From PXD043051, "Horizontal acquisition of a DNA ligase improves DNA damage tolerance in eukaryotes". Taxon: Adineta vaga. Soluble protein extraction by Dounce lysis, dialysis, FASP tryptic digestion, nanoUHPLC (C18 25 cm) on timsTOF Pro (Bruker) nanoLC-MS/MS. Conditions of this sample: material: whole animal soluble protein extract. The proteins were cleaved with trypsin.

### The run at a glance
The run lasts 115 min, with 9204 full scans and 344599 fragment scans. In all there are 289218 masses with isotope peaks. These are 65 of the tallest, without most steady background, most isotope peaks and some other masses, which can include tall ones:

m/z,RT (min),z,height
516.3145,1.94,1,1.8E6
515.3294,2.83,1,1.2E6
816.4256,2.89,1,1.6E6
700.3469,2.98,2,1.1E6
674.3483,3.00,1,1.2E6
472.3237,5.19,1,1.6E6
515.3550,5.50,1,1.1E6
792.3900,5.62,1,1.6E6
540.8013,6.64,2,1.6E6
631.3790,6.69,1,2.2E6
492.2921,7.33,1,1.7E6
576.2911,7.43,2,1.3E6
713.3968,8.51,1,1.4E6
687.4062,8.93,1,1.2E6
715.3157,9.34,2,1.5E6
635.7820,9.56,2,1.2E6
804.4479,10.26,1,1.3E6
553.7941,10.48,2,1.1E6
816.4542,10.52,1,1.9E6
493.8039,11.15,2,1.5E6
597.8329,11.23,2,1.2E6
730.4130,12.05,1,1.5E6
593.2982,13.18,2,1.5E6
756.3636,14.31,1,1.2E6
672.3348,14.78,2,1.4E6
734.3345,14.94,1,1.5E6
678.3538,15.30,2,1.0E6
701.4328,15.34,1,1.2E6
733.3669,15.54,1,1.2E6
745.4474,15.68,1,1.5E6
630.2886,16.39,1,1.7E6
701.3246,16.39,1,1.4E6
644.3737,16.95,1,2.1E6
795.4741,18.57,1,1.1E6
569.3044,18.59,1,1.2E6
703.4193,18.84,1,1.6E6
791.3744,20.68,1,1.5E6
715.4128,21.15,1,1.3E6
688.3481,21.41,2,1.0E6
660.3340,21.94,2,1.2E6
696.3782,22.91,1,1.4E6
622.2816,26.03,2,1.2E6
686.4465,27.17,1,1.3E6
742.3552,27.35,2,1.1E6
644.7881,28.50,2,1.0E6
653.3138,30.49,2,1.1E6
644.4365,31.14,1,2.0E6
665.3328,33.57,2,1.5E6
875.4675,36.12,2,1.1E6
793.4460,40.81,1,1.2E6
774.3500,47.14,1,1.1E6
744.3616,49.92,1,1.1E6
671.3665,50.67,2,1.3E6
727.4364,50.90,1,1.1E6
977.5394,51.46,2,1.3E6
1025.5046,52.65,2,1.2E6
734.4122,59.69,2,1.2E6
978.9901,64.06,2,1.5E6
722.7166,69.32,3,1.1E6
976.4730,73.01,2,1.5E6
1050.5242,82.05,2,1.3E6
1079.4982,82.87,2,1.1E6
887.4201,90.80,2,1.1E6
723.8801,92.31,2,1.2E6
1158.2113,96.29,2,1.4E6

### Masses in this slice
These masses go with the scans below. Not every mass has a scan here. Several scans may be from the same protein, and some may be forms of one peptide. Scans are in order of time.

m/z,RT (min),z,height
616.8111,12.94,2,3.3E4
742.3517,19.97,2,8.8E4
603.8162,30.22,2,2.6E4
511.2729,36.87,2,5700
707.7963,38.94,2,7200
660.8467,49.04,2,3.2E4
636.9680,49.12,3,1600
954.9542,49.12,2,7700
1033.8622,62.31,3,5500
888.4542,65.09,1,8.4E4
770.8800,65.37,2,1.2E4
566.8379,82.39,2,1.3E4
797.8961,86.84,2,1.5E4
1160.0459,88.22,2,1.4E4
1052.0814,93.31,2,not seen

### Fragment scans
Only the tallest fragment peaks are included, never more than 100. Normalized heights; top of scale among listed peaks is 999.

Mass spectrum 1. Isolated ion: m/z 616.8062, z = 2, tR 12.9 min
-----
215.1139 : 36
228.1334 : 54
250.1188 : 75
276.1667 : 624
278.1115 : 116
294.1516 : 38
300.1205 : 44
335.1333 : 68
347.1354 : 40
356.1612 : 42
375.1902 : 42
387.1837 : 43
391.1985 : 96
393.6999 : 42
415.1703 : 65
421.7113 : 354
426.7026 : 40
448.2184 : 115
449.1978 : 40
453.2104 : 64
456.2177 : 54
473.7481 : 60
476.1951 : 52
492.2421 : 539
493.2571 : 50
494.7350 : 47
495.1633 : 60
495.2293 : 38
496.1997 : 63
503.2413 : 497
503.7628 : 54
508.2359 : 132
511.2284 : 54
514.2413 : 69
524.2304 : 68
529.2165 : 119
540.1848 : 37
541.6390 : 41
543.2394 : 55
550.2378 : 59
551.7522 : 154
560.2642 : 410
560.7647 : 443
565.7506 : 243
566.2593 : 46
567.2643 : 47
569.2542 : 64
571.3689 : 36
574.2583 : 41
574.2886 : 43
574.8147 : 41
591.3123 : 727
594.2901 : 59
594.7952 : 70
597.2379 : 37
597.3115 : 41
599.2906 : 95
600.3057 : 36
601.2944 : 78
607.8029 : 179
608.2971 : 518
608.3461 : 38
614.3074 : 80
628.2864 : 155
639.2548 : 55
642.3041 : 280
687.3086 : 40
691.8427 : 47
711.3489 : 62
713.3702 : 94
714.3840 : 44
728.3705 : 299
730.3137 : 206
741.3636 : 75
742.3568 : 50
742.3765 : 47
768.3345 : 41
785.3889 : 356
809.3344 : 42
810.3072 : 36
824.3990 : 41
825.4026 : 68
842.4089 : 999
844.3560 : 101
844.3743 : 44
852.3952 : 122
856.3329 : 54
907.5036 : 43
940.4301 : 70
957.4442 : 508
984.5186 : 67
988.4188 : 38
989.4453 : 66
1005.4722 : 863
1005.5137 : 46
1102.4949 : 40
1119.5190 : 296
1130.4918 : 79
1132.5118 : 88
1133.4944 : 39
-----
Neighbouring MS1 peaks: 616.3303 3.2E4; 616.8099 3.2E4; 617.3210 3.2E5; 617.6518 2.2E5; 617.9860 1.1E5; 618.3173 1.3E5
Top candidate: INYGGHVTDTR
Estimated confidence: confident
Explained peaks:
ion	m/z
b(2)	228.1334
internal NY-CO	250.1188
y(2)	276.1667
internal NY	278.1115
internal NYG	335.1333
b(3)	391.1985
internal YGGH	415.1703
b(8)++	421.7113
b(4)	448.2184
internal HVTD	453.2104
y(4)	492.2421
y(9)-NH3++	494.7350
y(9)++	503.2413
y(10)-NH3++	551.7522
y(10)++	560.2642
y(10)++ iso1	560.7647
y(5)-NH3	574.2886
y(5)	591.3123
parent-H2O++	607.8029
parent-NH3++	608.2971
a(6)	614.3074
b(6)	642.3041
y(6)-NH3	711.3489
a(7)	713.3702
y(6)	728.3705
b(7)	741.3636
y(7)	785.3889
b(8)-H2O	824.3990
b(8)	842.4089
b(9)	957.4442
y(9)	1005.4722
y(10)-NH3	1102.4949
y(10)	1119.5190

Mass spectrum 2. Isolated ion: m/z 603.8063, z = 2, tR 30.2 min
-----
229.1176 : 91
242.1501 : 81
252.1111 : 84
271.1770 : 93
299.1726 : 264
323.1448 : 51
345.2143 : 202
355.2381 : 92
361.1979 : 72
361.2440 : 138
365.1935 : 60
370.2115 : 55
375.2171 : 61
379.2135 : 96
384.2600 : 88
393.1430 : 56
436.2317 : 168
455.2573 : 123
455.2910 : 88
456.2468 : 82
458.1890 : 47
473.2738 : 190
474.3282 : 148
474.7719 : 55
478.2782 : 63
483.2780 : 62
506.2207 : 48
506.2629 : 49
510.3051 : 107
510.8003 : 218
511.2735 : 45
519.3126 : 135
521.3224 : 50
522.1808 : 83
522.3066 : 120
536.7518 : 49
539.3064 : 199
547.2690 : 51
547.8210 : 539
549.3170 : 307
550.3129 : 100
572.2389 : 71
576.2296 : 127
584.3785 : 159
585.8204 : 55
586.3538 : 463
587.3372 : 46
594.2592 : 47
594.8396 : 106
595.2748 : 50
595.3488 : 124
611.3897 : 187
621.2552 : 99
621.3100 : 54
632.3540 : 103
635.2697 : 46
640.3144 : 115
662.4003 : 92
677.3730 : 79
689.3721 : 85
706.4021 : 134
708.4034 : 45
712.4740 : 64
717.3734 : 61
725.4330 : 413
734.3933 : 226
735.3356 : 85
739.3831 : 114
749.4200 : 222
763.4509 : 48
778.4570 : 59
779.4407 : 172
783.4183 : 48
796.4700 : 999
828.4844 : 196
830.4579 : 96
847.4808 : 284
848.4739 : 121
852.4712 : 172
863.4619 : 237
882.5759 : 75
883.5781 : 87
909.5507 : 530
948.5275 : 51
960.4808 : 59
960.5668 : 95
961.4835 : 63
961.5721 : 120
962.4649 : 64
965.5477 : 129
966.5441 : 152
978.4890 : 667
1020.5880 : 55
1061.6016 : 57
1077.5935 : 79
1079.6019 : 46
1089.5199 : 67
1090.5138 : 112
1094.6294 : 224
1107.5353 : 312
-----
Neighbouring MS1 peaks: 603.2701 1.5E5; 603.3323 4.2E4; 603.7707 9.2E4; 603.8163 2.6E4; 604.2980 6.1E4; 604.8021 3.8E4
Top candidate: VEDNYLQTPK
Estimated confidence: confident
Explained peaks:
ion	m/z
b(2)	229.1176
y(3)	345.2143
y(6)++	375.2171
internal DNY	393.1430
y(4)-H2O	455.2573
y(4)-NH3	456.2468
b(4)	458.1890
y(4)	473.2738
internal YLQT	506.2629
internal EDNY	522.1808
y(5)	586.3538
b(5)	621.2552
y(6)	749.4200
y(7)	863.4619
y(8)-H2O	960.4808
y(8)-H2O iso1	961.4835
y(8)	978.4890
y(9)-H2O	1089.5199
y(9)-NH3	1090.5138
y(9)	1107.5353

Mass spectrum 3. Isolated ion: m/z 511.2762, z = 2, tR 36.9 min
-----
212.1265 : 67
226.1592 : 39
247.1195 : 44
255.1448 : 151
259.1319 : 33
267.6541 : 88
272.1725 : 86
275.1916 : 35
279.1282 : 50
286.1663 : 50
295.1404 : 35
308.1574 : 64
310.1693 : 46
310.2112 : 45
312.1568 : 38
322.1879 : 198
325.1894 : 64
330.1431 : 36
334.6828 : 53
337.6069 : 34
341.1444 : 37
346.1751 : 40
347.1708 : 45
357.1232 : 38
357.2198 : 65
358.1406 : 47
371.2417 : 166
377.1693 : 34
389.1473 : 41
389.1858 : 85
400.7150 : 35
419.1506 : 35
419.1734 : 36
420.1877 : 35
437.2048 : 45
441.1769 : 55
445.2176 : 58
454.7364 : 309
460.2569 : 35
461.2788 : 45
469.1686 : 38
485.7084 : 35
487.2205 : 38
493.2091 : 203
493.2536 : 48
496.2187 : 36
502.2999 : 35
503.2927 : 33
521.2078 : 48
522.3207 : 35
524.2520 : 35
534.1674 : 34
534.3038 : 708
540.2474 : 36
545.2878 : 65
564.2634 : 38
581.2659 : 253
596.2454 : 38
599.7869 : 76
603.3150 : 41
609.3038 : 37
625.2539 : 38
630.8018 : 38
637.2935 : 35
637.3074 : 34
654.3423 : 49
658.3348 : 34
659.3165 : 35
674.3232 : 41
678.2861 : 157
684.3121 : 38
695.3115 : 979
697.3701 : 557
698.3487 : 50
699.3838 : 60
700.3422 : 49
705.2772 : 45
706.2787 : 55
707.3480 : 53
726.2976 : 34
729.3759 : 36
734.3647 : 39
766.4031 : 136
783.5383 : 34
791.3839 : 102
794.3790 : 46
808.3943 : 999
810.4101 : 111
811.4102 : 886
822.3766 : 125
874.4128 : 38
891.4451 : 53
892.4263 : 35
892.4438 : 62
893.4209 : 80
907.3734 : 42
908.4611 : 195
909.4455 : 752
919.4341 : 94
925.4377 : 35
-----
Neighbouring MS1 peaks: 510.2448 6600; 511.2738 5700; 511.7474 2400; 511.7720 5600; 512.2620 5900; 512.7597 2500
Top candidate: LPNYYVPR
Estimated confidence: fairly confident
Explained peaks:
ion	m/z
y(2)-NH3	255.1448
y(4)++	267.6541
y(2)	272.1725
b(3)-NH3	308.1574
b(3)	325.1894
y(3)	371.2417
internal NYY	441.1769
y(7)++	454.7364
y(4)	534.3038
internal NYYV	540.2474
y(5)	697.3701
y(6)-NH3	794.3790
y(6)	811.4102
y(7)-NH3	891.4451
y(7)	908.4611

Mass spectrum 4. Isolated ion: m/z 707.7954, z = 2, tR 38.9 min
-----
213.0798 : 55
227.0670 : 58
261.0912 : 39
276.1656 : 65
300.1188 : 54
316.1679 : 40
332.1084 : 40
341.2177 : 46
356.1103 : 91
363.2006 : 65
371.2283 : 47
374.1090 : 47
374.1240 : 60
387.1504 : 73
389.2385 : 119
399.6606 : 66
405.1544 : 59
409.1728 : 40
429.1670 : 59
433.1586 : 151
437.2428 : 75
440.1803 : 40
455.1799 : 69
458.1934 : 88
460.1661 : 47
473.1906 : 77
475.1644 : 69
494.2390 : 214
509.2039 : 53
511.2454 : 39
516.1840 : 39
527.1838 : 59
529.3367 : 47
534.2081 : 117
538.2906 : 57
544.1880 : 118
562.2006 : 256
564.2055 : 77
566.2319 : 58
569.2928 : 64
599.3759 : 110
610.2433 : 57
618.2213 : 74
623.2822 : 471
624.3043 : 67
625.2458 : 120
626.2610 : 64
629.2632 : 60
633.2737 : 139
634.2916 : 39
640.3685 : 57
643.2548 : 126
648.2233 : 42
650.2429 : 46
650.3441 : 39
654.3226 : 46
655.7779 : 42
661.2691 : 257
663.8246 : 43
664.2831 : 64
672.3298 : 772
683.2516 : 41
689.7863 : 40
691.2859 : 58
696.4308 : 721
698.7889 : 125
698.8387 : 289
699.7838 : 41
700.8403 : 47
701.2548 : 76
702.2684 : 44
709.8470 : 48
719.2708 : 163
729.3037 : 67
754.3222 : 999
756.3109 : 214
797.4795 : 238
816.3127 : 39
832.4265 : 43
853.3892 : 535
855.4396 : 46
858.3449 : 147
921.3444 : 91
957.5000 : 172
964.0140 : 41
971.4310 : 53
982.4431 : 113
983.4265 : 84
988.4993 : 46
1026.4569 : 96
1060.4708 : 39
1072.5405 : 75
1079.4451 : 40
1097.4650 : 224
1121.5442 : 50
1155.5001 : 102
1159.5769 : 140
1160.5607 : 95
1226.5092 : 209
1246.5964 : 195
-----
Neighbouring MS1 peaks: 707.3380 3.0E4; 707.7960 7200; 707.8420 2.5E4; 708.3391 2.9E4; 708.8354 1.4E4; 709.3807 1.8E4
Top candidate: STEDEVMEM[Oxidation]ATR
Estimated confidence: confident
Explained peaks:
ion	m/z
y(2)	276.1656
b(3)-H2O	300.1188
b(4)	433.1586
internal EDEV	473.1906
internal TEDE	475.1644
y(4)	494.2390
a(5)	534.2081
b(5)-H2O	544.1880
b(5)	562.2006
y(5)	623.2822
a(6)	633.2737
b(6)-H2O	643.2548
y(11)-NH3++	655.7779
b(6)	661.2691
y(11)++	664.2831
parent-H2O++	698.7889
y(6)	754.3222
y(7)	853.3892
b(8)	921.3444
y(8)	982.4431
y(9)-H2O	1079.4451
y(9)	1097.4650
y(10)	1226.5092

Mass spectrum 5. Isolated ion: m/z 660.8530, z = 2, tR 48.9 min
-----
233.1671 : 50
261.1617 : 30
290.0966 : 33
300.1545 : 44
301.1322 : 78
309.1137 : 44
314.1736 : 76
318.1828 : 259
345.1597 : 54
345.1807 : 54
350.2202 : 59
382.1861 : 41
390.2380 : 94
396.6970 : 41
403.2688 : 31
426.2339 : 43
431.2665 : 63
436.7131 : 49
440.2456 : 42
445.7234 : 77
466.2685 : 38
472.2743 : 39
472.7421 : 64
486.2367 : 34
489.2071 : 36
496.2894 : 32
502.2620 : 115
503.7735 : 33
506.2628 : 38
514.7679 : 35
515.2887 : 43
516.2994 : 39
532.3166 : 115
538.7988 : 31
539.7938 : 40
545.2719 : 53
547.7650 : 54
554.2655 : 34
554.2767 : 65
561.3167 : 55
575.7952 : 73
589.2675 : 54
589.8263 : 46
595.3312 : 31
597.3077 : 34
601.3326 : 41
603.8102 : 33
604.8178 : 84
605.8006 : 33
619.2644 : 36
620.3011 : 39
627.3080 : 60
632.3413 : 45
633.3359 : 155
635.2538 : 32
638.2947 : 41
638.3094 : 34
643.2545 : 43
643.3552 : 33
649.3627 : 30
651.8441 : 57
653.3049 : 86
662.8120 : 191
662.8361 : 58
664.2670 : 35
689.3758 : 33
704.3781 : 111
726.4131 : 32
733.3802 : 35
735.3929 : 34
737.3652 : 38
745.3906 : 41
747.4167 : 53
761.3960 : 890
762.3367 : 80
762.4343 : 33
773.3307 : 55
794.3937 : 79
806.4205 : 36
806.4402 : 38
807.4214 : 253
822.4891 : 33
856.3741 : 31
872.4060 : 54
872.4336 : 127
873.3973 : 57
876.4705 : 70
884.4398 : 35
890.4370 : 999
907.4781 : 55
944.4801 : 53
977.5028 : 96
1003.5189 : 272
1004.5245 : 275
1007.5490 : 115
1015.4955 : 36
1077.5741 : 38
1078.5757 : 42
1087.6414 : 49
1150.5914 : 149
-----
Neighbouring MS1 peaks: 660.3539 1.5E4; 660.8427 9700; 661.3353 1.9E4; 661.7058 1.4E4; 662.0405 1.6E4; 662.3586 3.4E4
Top candidate: GLFLEGAGWDKK
Estimated confidence: confident
Explained peaks:
ion	m/z
internal LF-CO	233.1671
internal LF	261.1617
internal LEG	300.1545
b(3)	318.1828
y(3)	390.2380
a(4)	403.2688
b(4)	431.2665
y(8)-H2O++	436.7131
y(8)++	445.7234
y(9)++	502.2620
y(10)++	575.7952
y(11)++	632.3413
y(5)	633.3359
parent-H2O++	651.8441
y(6)	704.3781
b(8)	745.3906
y(7)	761.3960
y(8)-H2O	872.4336
y(8)	890.4370
y(9)	1003.5189
y(9) iso1	1004.5245
y(10)	1150.5914

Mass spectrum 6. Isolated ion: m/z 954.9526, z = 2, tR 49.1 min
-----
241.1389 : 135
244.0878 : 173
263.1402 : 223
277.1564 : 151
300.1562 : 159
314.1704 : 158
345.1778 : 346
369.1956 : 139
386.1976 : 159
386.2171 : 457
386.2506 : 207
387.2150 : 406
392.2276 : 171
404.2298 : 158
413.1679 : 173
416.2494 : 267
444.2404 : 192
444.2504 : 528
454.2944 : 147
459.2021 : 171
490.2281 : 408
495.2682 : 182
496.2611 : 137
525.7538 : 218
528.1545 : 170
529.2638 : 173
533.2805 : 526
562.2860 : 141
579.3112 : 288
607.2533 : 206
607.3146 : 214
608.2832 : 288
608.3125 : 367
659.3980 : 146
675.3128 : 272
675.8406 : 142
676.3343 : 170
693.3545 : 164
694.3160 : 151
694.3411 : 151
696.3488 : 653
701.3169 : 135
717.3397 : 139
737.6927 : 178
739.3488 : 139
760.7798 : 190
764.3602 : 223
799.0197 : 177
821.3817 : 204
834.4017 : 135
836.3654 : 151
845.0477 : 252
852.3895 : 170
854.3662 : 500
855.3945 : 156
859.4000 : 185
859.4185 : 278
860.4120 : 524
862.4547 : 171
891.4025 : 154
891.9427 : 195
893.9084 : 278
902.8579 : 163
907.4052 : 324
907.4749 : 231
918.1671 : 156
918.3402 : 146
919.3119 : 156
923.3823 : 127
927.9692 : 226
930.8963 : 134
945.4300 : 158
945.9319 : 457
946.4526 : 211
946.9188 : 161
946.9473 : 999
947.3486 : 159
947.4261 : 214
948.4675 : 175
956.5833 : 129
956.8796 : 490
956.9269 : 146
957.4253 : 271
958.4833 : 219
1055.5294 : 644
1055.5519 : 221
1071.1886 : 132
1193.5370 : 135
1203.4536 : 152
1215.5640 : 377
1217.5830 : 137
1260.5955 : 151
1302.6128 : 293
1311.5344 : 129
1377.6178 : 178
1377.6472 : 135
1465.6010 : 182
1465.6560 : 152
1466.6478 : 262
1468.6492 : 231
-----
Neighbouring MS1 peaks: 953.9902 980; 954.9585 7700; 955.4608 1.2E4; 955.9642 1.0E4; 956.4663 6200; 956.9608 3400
Top candidate: KTDVYSC[Carbamidomethyl]PVYYFPNR
Estimated confidence: confident
Explained peaks:
ion	m/z
b(3)	345.1778
y(3)	386.2171
a(4)	416.2494
b(4)	444.2404
b(9)++	525.7538
y(4)	533.2805
a(5)	579.3112
b(5)	607.3146
y(9)++	608.2832
b(6)-H2O	676.3343
b(6)	694.3411
y(5)	696.3488
b(7)-H2O	836.3654
b(7)	854.3662
y(6)	859.4185
parent-H2O++	945.9319
parent-NH3++	946.4526
y(7)	958.4833
y(8)	1055.5294
y(9)	1215.5640
y(10)	1302.6128
y(11)	1465.6560
y(11) iso1	1466.6478

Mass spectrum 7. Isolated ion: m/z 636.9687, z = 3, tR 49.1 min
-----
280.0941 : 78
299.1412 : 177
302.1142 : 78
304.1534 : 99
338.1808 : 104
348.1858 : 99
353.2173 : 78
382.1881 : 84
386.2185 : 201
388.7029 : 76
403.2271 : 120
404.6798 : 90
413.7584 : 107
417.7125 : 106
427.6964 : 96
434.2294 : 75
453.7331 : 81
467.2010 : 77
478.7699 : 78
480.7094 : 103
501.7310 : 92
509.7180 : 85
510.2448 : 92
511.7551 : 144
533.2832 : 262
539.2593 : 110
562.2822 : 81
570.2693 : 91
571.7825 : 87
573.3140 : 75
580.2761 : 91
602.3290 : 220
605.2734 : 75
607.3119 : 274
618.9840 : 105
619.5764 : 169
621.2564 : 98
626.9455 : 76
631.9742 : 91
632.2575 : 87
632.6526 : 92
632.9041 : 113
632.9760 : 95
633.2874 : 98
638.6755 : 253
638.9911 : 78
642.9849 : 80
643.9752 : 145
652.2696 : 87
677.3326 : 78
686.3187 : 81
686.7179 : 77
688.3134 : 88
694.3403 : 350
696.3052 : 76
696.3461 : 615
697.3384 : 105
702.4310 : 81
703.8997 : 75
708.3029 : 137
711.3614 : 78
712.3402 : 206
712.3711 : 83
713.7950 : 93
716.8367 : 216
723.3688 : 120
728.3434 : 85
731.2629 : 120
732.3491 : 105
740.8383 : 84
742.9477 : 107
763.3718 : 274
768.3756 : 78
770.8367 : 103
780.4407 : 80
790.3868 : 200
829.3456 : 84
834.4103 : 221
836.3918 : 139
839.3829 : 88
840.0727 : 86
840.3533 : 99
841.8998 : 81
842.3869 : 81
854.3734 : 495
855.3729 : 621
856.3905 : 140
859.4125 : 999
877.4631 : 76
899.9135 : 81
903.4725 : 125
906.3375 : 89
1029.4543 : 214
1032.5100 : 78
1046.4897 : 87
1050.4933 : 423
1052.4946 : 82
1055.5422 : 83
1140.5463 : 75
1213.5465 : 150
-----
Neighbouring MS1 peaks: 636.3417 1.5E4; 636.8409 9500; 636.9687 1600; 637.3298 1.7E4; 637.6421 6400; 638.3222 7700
The same neutral mass as scan 6, at another charge and at about the same time. Recurring here: scan 6's b(5), b(6), b(7), y(3), y(4), y(5), y(6) and y(8).
Top candidate: KTDVYSC[Carbamidomethyl]PVYYFPNR
Estimated confidence: confident
Explained peaks:
ion	m/z
b(5)++	304.1534
y(3)	386.2185
b(7)++	427.6964
y(4)	533.2832
b(5)	607.3119
b(6)	694.3403
y(5)	696.3461
y(6)-NH3	842.3869
b(7)	854.3734
y(6)	859.4125
b(9)	1050.4933
y(8)	1055.5422
b(10)	1213.5465

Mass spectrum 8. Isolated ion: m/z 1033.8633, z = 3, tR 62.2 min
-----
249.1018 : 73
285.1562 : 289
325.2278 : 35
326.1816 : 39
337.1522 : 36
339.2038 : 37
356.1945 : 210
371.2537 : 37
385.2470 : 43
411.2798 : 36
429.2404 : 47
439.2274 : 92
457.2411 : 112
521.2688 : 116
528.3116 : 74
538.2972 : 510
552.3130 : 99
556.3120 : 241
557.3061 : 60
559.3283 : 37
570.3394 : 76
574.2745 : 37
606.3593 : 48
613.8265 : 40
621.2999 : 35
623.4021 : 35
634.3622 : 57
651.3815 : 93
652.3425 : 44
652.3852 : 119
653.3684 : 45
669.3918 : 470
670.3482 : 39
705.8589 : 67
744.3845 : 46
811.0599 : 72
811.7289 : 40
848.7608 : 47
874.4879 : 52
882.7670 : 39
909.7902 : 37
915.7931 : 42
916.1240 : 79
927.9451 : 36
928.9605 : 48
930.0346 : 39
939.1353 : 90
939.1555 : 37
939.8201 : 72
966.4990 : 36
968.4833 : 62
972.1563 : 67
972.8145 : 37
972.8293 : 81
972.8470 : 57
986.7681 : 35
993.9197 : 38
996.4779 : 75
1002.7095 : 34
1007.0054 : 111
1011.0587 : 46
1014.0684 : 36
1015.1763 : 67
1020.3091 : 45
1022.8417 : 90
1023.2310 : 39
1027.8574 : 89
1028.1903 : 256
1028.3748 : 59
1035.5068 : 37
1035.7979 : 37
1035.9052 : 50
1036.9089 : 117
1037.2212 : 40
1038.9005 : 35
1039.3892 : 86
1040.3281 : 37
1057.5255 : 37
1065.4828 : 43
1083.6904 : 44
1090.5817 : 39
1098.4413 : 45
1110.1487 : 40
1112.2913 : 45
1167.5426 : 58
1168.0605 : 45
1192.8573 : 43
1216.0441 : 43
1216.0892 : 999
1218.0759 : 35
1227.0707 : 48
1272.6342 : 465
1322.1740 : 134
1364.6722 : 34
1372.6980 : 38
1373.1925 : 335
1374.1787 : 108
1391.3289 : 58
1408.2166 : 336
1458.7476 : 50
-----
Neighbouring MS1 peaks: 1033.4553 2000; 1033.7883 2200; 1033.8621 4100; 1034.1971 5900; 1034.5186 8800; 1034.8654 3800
Top candidate: NAVATVLPNIDHPEAFGQHTNAEVASQIR
Estimated confidence: fairly confident
Explained peaks:
ion	m/z
b(3)	285.1562
b(4)	356.1945
internal ATVL	385.2470
b(5)-H2O	439.2274
b(5)	457.2411
a(6)	528.3116
b(6)-H2O	538.2972
b(6)	556.3120
y(5)-NH3	557.3061
b(7)-H2O	651.3815
b(7)	669.3918
y(13)++	705.8589
y(17)++	927.9451
b(18)-H2O++	928.9605
y(18)++	996.4779
parent-H2O+++	1027.8574
parent-NH3+++	1028.1903
b(11)-H2O	1090.5817
y(21)++	1167.5426
y(22)++	1216.0892
y(23)++	1272.6342
y(24)++	1322.1740
y(25)++	1372.6980
y(26)++	1408.2166

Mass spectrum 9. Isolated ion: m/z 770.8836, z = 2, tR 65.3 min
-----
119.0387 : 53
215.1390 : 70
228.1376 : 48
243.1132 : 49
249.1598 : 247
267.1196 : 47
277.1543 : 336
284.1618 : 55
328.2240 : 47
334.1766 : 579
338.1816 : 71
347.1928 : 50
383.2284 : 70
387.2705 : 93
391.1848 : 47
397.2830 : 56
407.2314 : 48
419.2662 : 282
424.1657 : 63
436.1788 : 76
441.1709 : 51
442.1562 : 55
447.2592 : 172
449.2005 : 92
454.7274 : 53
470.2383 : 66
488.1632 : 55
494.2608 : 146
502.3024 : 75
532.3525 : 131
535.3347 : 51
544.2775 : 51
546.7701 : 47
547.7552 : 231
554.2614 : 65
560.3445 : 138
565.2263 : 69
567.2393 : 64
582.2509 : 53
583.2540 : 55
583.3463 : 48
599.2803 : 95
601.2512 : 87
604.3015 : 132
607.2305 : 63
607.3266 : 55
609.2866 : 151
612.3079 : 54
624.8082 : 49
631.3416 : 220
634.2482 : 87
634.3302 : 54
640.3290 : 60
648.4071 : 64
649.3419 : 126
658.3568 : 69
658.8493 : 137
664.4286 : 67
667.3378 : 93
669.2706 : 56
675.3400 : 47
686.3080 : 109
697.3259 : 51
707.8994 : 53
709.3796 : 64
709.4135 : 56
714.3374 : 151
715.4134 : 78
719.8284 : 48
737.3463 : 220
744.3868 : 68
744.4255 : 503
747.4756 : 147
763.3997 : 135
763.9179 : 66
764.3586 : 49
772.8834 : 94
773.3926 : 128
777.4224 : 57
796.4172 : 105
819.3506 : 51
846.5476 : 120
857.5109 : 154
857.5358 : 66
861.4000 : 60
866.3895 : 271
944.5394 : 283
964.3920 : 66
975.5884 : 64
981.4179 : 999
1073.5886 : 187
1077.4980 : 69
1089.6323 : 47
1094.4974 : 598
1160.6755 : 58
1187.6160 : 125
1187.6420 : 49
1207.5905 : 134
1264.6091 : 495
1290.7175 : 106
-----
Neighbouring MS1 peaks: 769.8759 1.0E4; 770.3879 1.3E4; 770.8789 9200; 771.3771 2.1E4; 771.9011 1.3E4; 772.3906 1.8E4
Top candidate: LYGLIDEQDFAEK
Estimated confidence: confident
Explained peaks:
ion	m/z
a(2)	249.1598
b(2)	277.1543
b(3)	334.1766
y(3)	347.1928
a(4)	419.2662
b(4)	447.2592
internal DEQD	488.1632
y(4)	494.2608
a(5)	532.3525
y(9)++	547.7552
b(5)	560.3445
y(10)++	604.3015
y(5)	609.2866
y(12)++	714.3374
y(6)	737.3463
y(7)	866.3895
y(8)-NH3	964.3920
y(8)	981.4179
y(9)	1094.4974
y(10)	1207.5905
y(11)	1264.6091

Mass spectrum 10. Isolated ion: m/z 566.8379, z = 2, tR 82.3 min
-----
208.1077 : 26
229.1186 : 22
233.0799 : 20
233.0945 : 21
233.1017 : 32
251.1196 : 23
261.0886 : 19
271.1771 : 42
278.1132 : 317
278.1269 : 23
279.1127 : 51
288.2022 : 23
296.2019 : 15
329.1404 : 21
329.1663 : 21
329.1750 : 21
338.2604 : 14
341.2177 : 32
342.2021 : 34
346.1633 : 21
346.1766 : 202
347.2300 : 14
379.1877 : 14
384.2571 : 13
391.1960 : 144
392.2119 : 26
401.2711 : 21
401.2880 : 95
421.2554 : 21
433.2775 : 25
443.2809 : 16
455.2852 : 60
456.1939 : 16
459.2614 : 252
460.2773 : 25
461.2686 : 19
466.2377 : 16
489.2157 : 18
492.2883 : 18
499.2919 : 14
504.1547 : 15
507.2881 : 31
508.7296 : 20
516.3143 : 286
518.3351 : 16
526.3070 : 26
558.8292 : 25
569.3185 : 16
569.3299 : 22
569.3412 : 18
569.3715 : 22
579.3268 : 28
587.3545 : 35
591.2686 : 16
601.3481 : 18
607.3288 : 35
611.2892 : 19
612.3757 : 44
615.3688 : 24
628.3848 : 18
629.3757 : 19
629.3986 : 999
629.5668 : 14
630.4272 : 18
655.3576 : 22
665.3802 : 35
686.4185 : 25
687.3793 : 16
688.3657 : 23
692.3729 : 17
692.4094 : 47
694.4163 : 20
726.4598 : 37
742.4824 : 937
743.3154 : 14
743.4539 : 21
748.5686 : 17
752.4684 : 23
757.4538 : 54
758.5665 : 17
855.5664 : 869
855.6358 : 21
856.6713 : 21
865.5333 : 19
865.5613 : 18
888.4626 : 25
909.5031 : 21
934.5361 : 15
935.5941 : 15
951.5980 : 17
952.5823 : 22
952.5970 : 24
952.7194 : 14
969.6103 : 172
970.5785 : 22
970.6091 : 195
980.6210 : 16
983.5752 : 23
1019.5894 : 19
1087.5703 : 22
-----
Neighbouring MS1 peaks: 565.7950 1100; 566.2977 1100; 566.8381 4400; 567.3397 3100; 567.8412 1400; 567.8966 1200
Top candidate: YNLLLDIIR
Estimated confidence: confident
Explained peaks:
ion	m/z
internal LD	229.1186
b(2)-NH3	261.0886
y(2)-NH3	271.1771
b(2)	278.1132
y(2)	288.2022
internal NLL	341.2177
internal LLD	342.2021
y(3)-NH3	384.2571
b(3)	391.1960
y(3)	401.2880
internal LLLD	455.2852
y(4)-NH3	499.2919
y(4)	516.3143
y(5)-NH3	612.3757
y(5)	629.3986
y(6)	742.4824
y(7)	855.5664
y(8)-H2O	951.5980
y(8)-NH3	952.5823
y(8)	969.6103
y(8) iso1	970.6091

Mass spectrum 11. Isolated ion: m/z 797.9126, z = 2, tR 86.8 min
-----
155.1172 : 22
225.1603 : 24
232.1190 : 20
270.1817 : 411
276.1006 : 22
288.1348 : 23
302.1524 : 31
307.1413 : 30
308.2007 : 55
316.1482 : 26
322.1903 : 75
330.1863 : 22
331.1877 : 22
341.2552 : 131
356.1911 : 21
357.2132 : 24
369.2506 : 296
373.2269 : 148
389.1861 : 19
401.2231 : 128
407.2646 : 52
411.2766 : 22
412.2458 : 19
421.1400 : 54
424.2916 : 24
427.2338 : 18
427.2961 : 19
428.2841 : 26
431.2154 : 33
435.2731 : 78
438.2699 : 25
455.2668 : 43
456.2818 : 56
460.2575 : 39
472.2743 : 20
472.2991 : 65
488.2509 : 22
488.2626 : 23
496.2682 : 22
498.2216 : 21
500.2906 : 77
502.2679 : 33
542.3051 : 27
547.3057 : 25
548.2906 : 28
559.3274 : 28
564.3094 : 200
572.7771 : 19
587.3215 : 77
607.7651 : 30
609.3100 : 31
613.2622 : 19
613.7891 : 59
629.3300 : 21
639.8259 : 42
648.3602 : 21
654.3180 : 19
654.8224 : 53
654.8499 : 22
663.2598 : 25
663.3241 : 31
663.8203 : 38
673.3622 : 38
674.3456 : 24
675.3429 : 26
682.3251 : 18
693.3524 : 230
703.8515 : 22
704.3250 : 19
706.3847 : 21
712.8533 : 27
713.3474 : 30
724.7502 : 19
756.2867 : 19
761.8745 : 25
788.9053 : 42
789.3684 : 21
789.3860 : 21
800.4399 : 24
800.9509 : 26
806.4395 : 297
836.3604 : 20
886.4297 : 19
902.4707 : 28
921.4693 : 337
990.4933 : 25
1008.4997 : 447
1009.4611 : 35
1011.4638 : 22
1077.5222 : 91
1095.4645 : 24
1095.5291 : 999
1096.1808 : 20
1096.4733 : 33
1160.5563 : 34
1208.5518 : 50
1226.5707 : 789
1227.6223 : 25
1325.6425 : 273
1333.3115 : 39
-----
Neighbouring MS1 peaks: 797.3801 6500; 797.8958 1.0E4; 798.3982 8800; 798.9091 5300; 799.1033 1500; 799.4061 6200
Top candidate: GLVVMSSDLEEIFR
Estimated confidence: confident
Explained peaks:
ion	m/z
b(3)	270.1817
internal SDL	316.1482
y(2)	322.1903
internal VVM	330.1863
a(4)	341.2552
b(4)	369.2506
internal MSSD	421.1400
y(3)	435.2731
a(5)	472.2991
b(5)	500.2906
a(6)	559.3274
y(4)	564.3094
b(6)	587.3215
y(10)++	613.7891
y(11)-H2O++	654.3180
y(11)++	663.3241
y(11)++ iso1	663.8203
b(7)	674.3456
y(5)-H2O	675.3429
y(5)	693.3524
y(12)-H2O++	703.8515
y(12)++	712.8533
parent-H2O++	788.9053
b(8)	789.3860
y(6)	806.4395
b(9)	902.4707
y(7)	921.4693
y(8)-H2O	990.4933
y(8)	1008.4997
y(9)-H2O	1077.5222
y(9)	1095.5291
b(11)	1160.5563
y(10)-H2O	1208.5518
y(10)	1226.5707
y(11)	1325.6425

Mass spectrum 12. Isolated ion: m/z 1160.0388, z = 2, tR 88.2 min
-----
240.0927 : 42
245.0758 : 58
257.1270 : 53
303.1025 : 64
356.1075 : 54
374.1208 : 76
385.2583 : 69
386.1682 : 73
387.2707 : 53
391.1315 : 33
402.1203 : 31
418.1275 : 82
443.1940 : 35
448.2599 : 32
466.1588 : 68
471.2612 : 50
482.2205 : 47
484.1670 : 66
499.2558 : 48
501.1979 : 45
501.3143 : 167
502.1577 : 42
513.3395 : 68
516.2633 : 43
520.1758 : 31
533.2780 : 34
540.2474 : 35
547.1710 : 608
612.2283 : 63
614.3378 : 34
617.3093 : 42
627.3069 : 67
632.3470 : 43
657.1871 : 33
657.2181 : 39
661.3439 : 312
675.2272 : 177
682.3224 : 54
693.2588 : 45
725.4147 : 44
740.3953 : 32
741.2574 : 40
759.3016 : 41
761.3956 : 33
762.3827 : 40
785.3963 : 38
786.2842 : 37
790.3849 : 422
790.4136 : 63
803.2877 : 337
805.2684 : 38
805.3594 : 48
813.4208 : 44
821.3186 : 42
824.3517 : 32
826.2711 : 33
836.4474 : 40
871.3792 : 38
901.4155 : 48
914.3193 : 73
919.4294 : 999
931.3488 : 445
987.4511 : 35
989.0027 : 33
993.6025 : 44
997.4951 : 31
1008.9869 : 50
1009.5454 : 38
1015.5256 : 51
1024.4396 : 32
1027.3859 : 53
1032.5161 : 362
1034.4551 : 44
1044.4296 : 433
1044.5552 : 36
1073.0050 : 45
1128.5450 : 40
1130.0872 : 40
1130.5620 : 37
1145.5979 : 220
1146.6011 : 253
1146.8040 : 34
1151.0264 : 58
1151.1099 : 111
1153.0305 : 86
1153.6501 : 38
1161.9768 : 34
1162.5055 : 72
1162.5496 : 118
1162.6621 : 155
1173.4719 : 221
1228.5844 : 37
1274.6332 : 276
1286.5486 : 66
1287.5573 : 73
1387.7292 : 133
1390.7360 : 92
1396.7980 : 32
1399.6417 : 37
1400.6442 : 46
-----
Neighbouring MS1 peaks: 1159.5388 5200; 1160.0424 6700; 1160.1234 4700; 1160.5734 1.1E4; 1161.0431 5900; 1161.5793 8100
Top candidate: no reliable match

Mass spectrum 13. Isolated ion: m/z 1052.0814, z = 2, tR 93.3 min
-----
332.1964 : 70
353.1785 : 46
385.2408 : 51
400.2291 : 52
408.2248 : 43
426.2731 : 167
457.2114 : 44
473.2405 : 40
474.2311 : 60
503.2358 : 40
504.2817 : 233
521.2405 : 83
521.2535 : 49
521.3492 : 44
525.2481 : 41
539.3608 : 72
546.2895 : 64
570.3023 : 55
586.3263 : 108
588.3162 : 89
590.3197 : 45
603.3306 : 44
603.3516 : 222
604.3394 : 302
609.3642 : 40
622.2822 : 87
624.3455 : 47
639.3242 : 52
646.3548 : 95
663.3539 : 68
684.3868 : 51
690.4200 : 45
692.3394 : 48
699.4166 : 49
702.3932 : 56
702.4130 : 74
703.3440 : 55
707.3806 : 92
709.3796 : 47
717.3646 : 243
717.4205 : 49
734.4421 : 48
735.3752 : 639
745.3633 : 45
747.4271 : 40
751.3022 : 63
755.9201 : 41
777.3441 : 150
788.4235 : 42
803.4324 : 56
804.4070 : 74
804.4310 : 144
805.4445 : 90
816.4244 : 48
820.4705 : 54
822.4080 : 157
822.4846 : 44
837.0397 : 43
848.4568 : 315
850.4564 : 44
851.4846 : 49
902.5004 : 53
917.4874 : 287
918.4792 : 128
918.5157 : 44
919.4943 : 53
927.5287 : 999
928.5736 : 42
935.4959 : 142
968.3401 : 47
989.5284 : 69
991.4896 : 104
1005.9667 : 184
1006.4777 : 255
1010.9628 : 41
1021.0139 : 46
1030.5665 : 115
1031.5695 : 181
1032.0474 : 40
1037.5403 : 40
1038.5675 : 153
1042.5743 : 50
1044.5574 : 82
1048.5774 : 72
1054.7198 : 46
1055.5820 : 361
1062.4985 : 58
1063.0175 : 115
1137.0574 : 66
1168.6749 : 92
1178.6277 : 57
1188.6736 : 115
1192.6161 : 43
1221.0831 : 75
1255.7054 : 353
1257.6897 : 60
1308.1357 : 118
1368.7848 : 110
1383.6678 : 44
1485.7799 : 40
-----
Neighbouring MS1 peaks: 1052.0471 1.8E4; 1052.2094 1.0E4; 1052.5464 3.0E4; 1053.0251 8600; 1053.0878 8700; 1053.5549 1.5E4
Top candidate: MLFETLLSLQPQVVATQGK
Estimated confidence: confident
Explained peaks:
ion	m/z
y(3)	332.1964
b(4)-H2O	503.2358
y(5)	504.2817
b(4)	521.2405
y(6)-NH3	586.3263
y(6)	603.3516
b(5)	622.2822
y(7)	702.4130
a(6)	707.3806
b(6)-H2O	717.3646
b(6)	735.3752
a(7)	820.4705
b(7)	848.4568
b(8)-H2O	917.4874
y(9)	927.5287
b(8)	935.4959
b(9)-H2O	1030.5665
y(10)-NH3	1038.5675
b(9)	1048.5774
y(10)	1055.5820
y(11)	1168.6749
y(12)	1255.7054
y(13)	1368.7848

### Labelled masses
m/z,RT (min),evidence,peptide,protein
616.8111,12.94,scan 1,INYGGHVTDTR,AAA+ ATPase domain-containing protein (A0A815DJQ3)
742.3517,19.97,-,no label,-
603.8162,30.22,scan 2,VEDNYLQTPK,AAA+ ATPase domain-containing protein (A0A815DJQ3)
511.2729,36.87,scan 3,LPNYYVPR,AAA+ ATPase domain-containing protein (A0A815DJQ3)
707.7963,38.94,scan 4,STEDEVMEM[Oxidation]ATR,AAA+ ATPase domain-containing protein (A0A815DJQ3)
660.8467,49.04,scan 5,GLFLEGAGWDKK,AAA+ ATPase domain-containing protein (A0A815DJQ3)
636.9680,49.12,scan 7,KTDVYSC[Carbamidomethyl]PVYYFPNR,AAA+ ATPase domain-containing protein (A0A815DJQ3)
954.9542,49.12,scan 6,KTDVYSC[Carbamidomethyl]PVYYFPNR,AAA+ ATPase domain-containing protein (A0A815DJQ3)
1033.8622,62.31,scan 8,NAVATVLPNIDHPEAFGQHTNAEVASQIR,AAA+ ATPase domain-containing protein (A0A815DJQ3)
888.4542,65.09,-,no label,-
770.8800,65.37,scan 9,LYGLIDEQDFAEK,AAA+ ATPase domain-containing protein (A0A815DJQ3)
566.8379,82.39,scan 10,YNLLLDIIR,AAA+ ATPase domain-containing protein (A0A815DJQ3)
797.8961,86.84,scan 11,GLVVMSSDLEEIFR,AAA+ ATPase domain-containing protein (A0A815DJQ3)
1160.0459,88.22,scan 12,no label,-
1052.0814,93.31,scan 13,MLFETLLSLQPQVVATQGK,AAA+ ATPase domain-containing protein (A0A815DJQ3)

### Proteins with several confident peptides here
- Scans 1, 2, 3, 4, 5, 6, 7, 8, 9, 10, 11 and 13: 11 peptides of AAA+ ATPase domain-containing protein (EDS130_LOCUS30510, A0A815DJQ3, Adineta ricciae). These scans cover residues 4296-4308, 4382-4392, 4422-4429, 4438-4466, 4470-4488, 4490-4501, 4537-4545, 4557-4570, 4657-4666, 4673-4684 and 4724-4738 of its 4776 residues.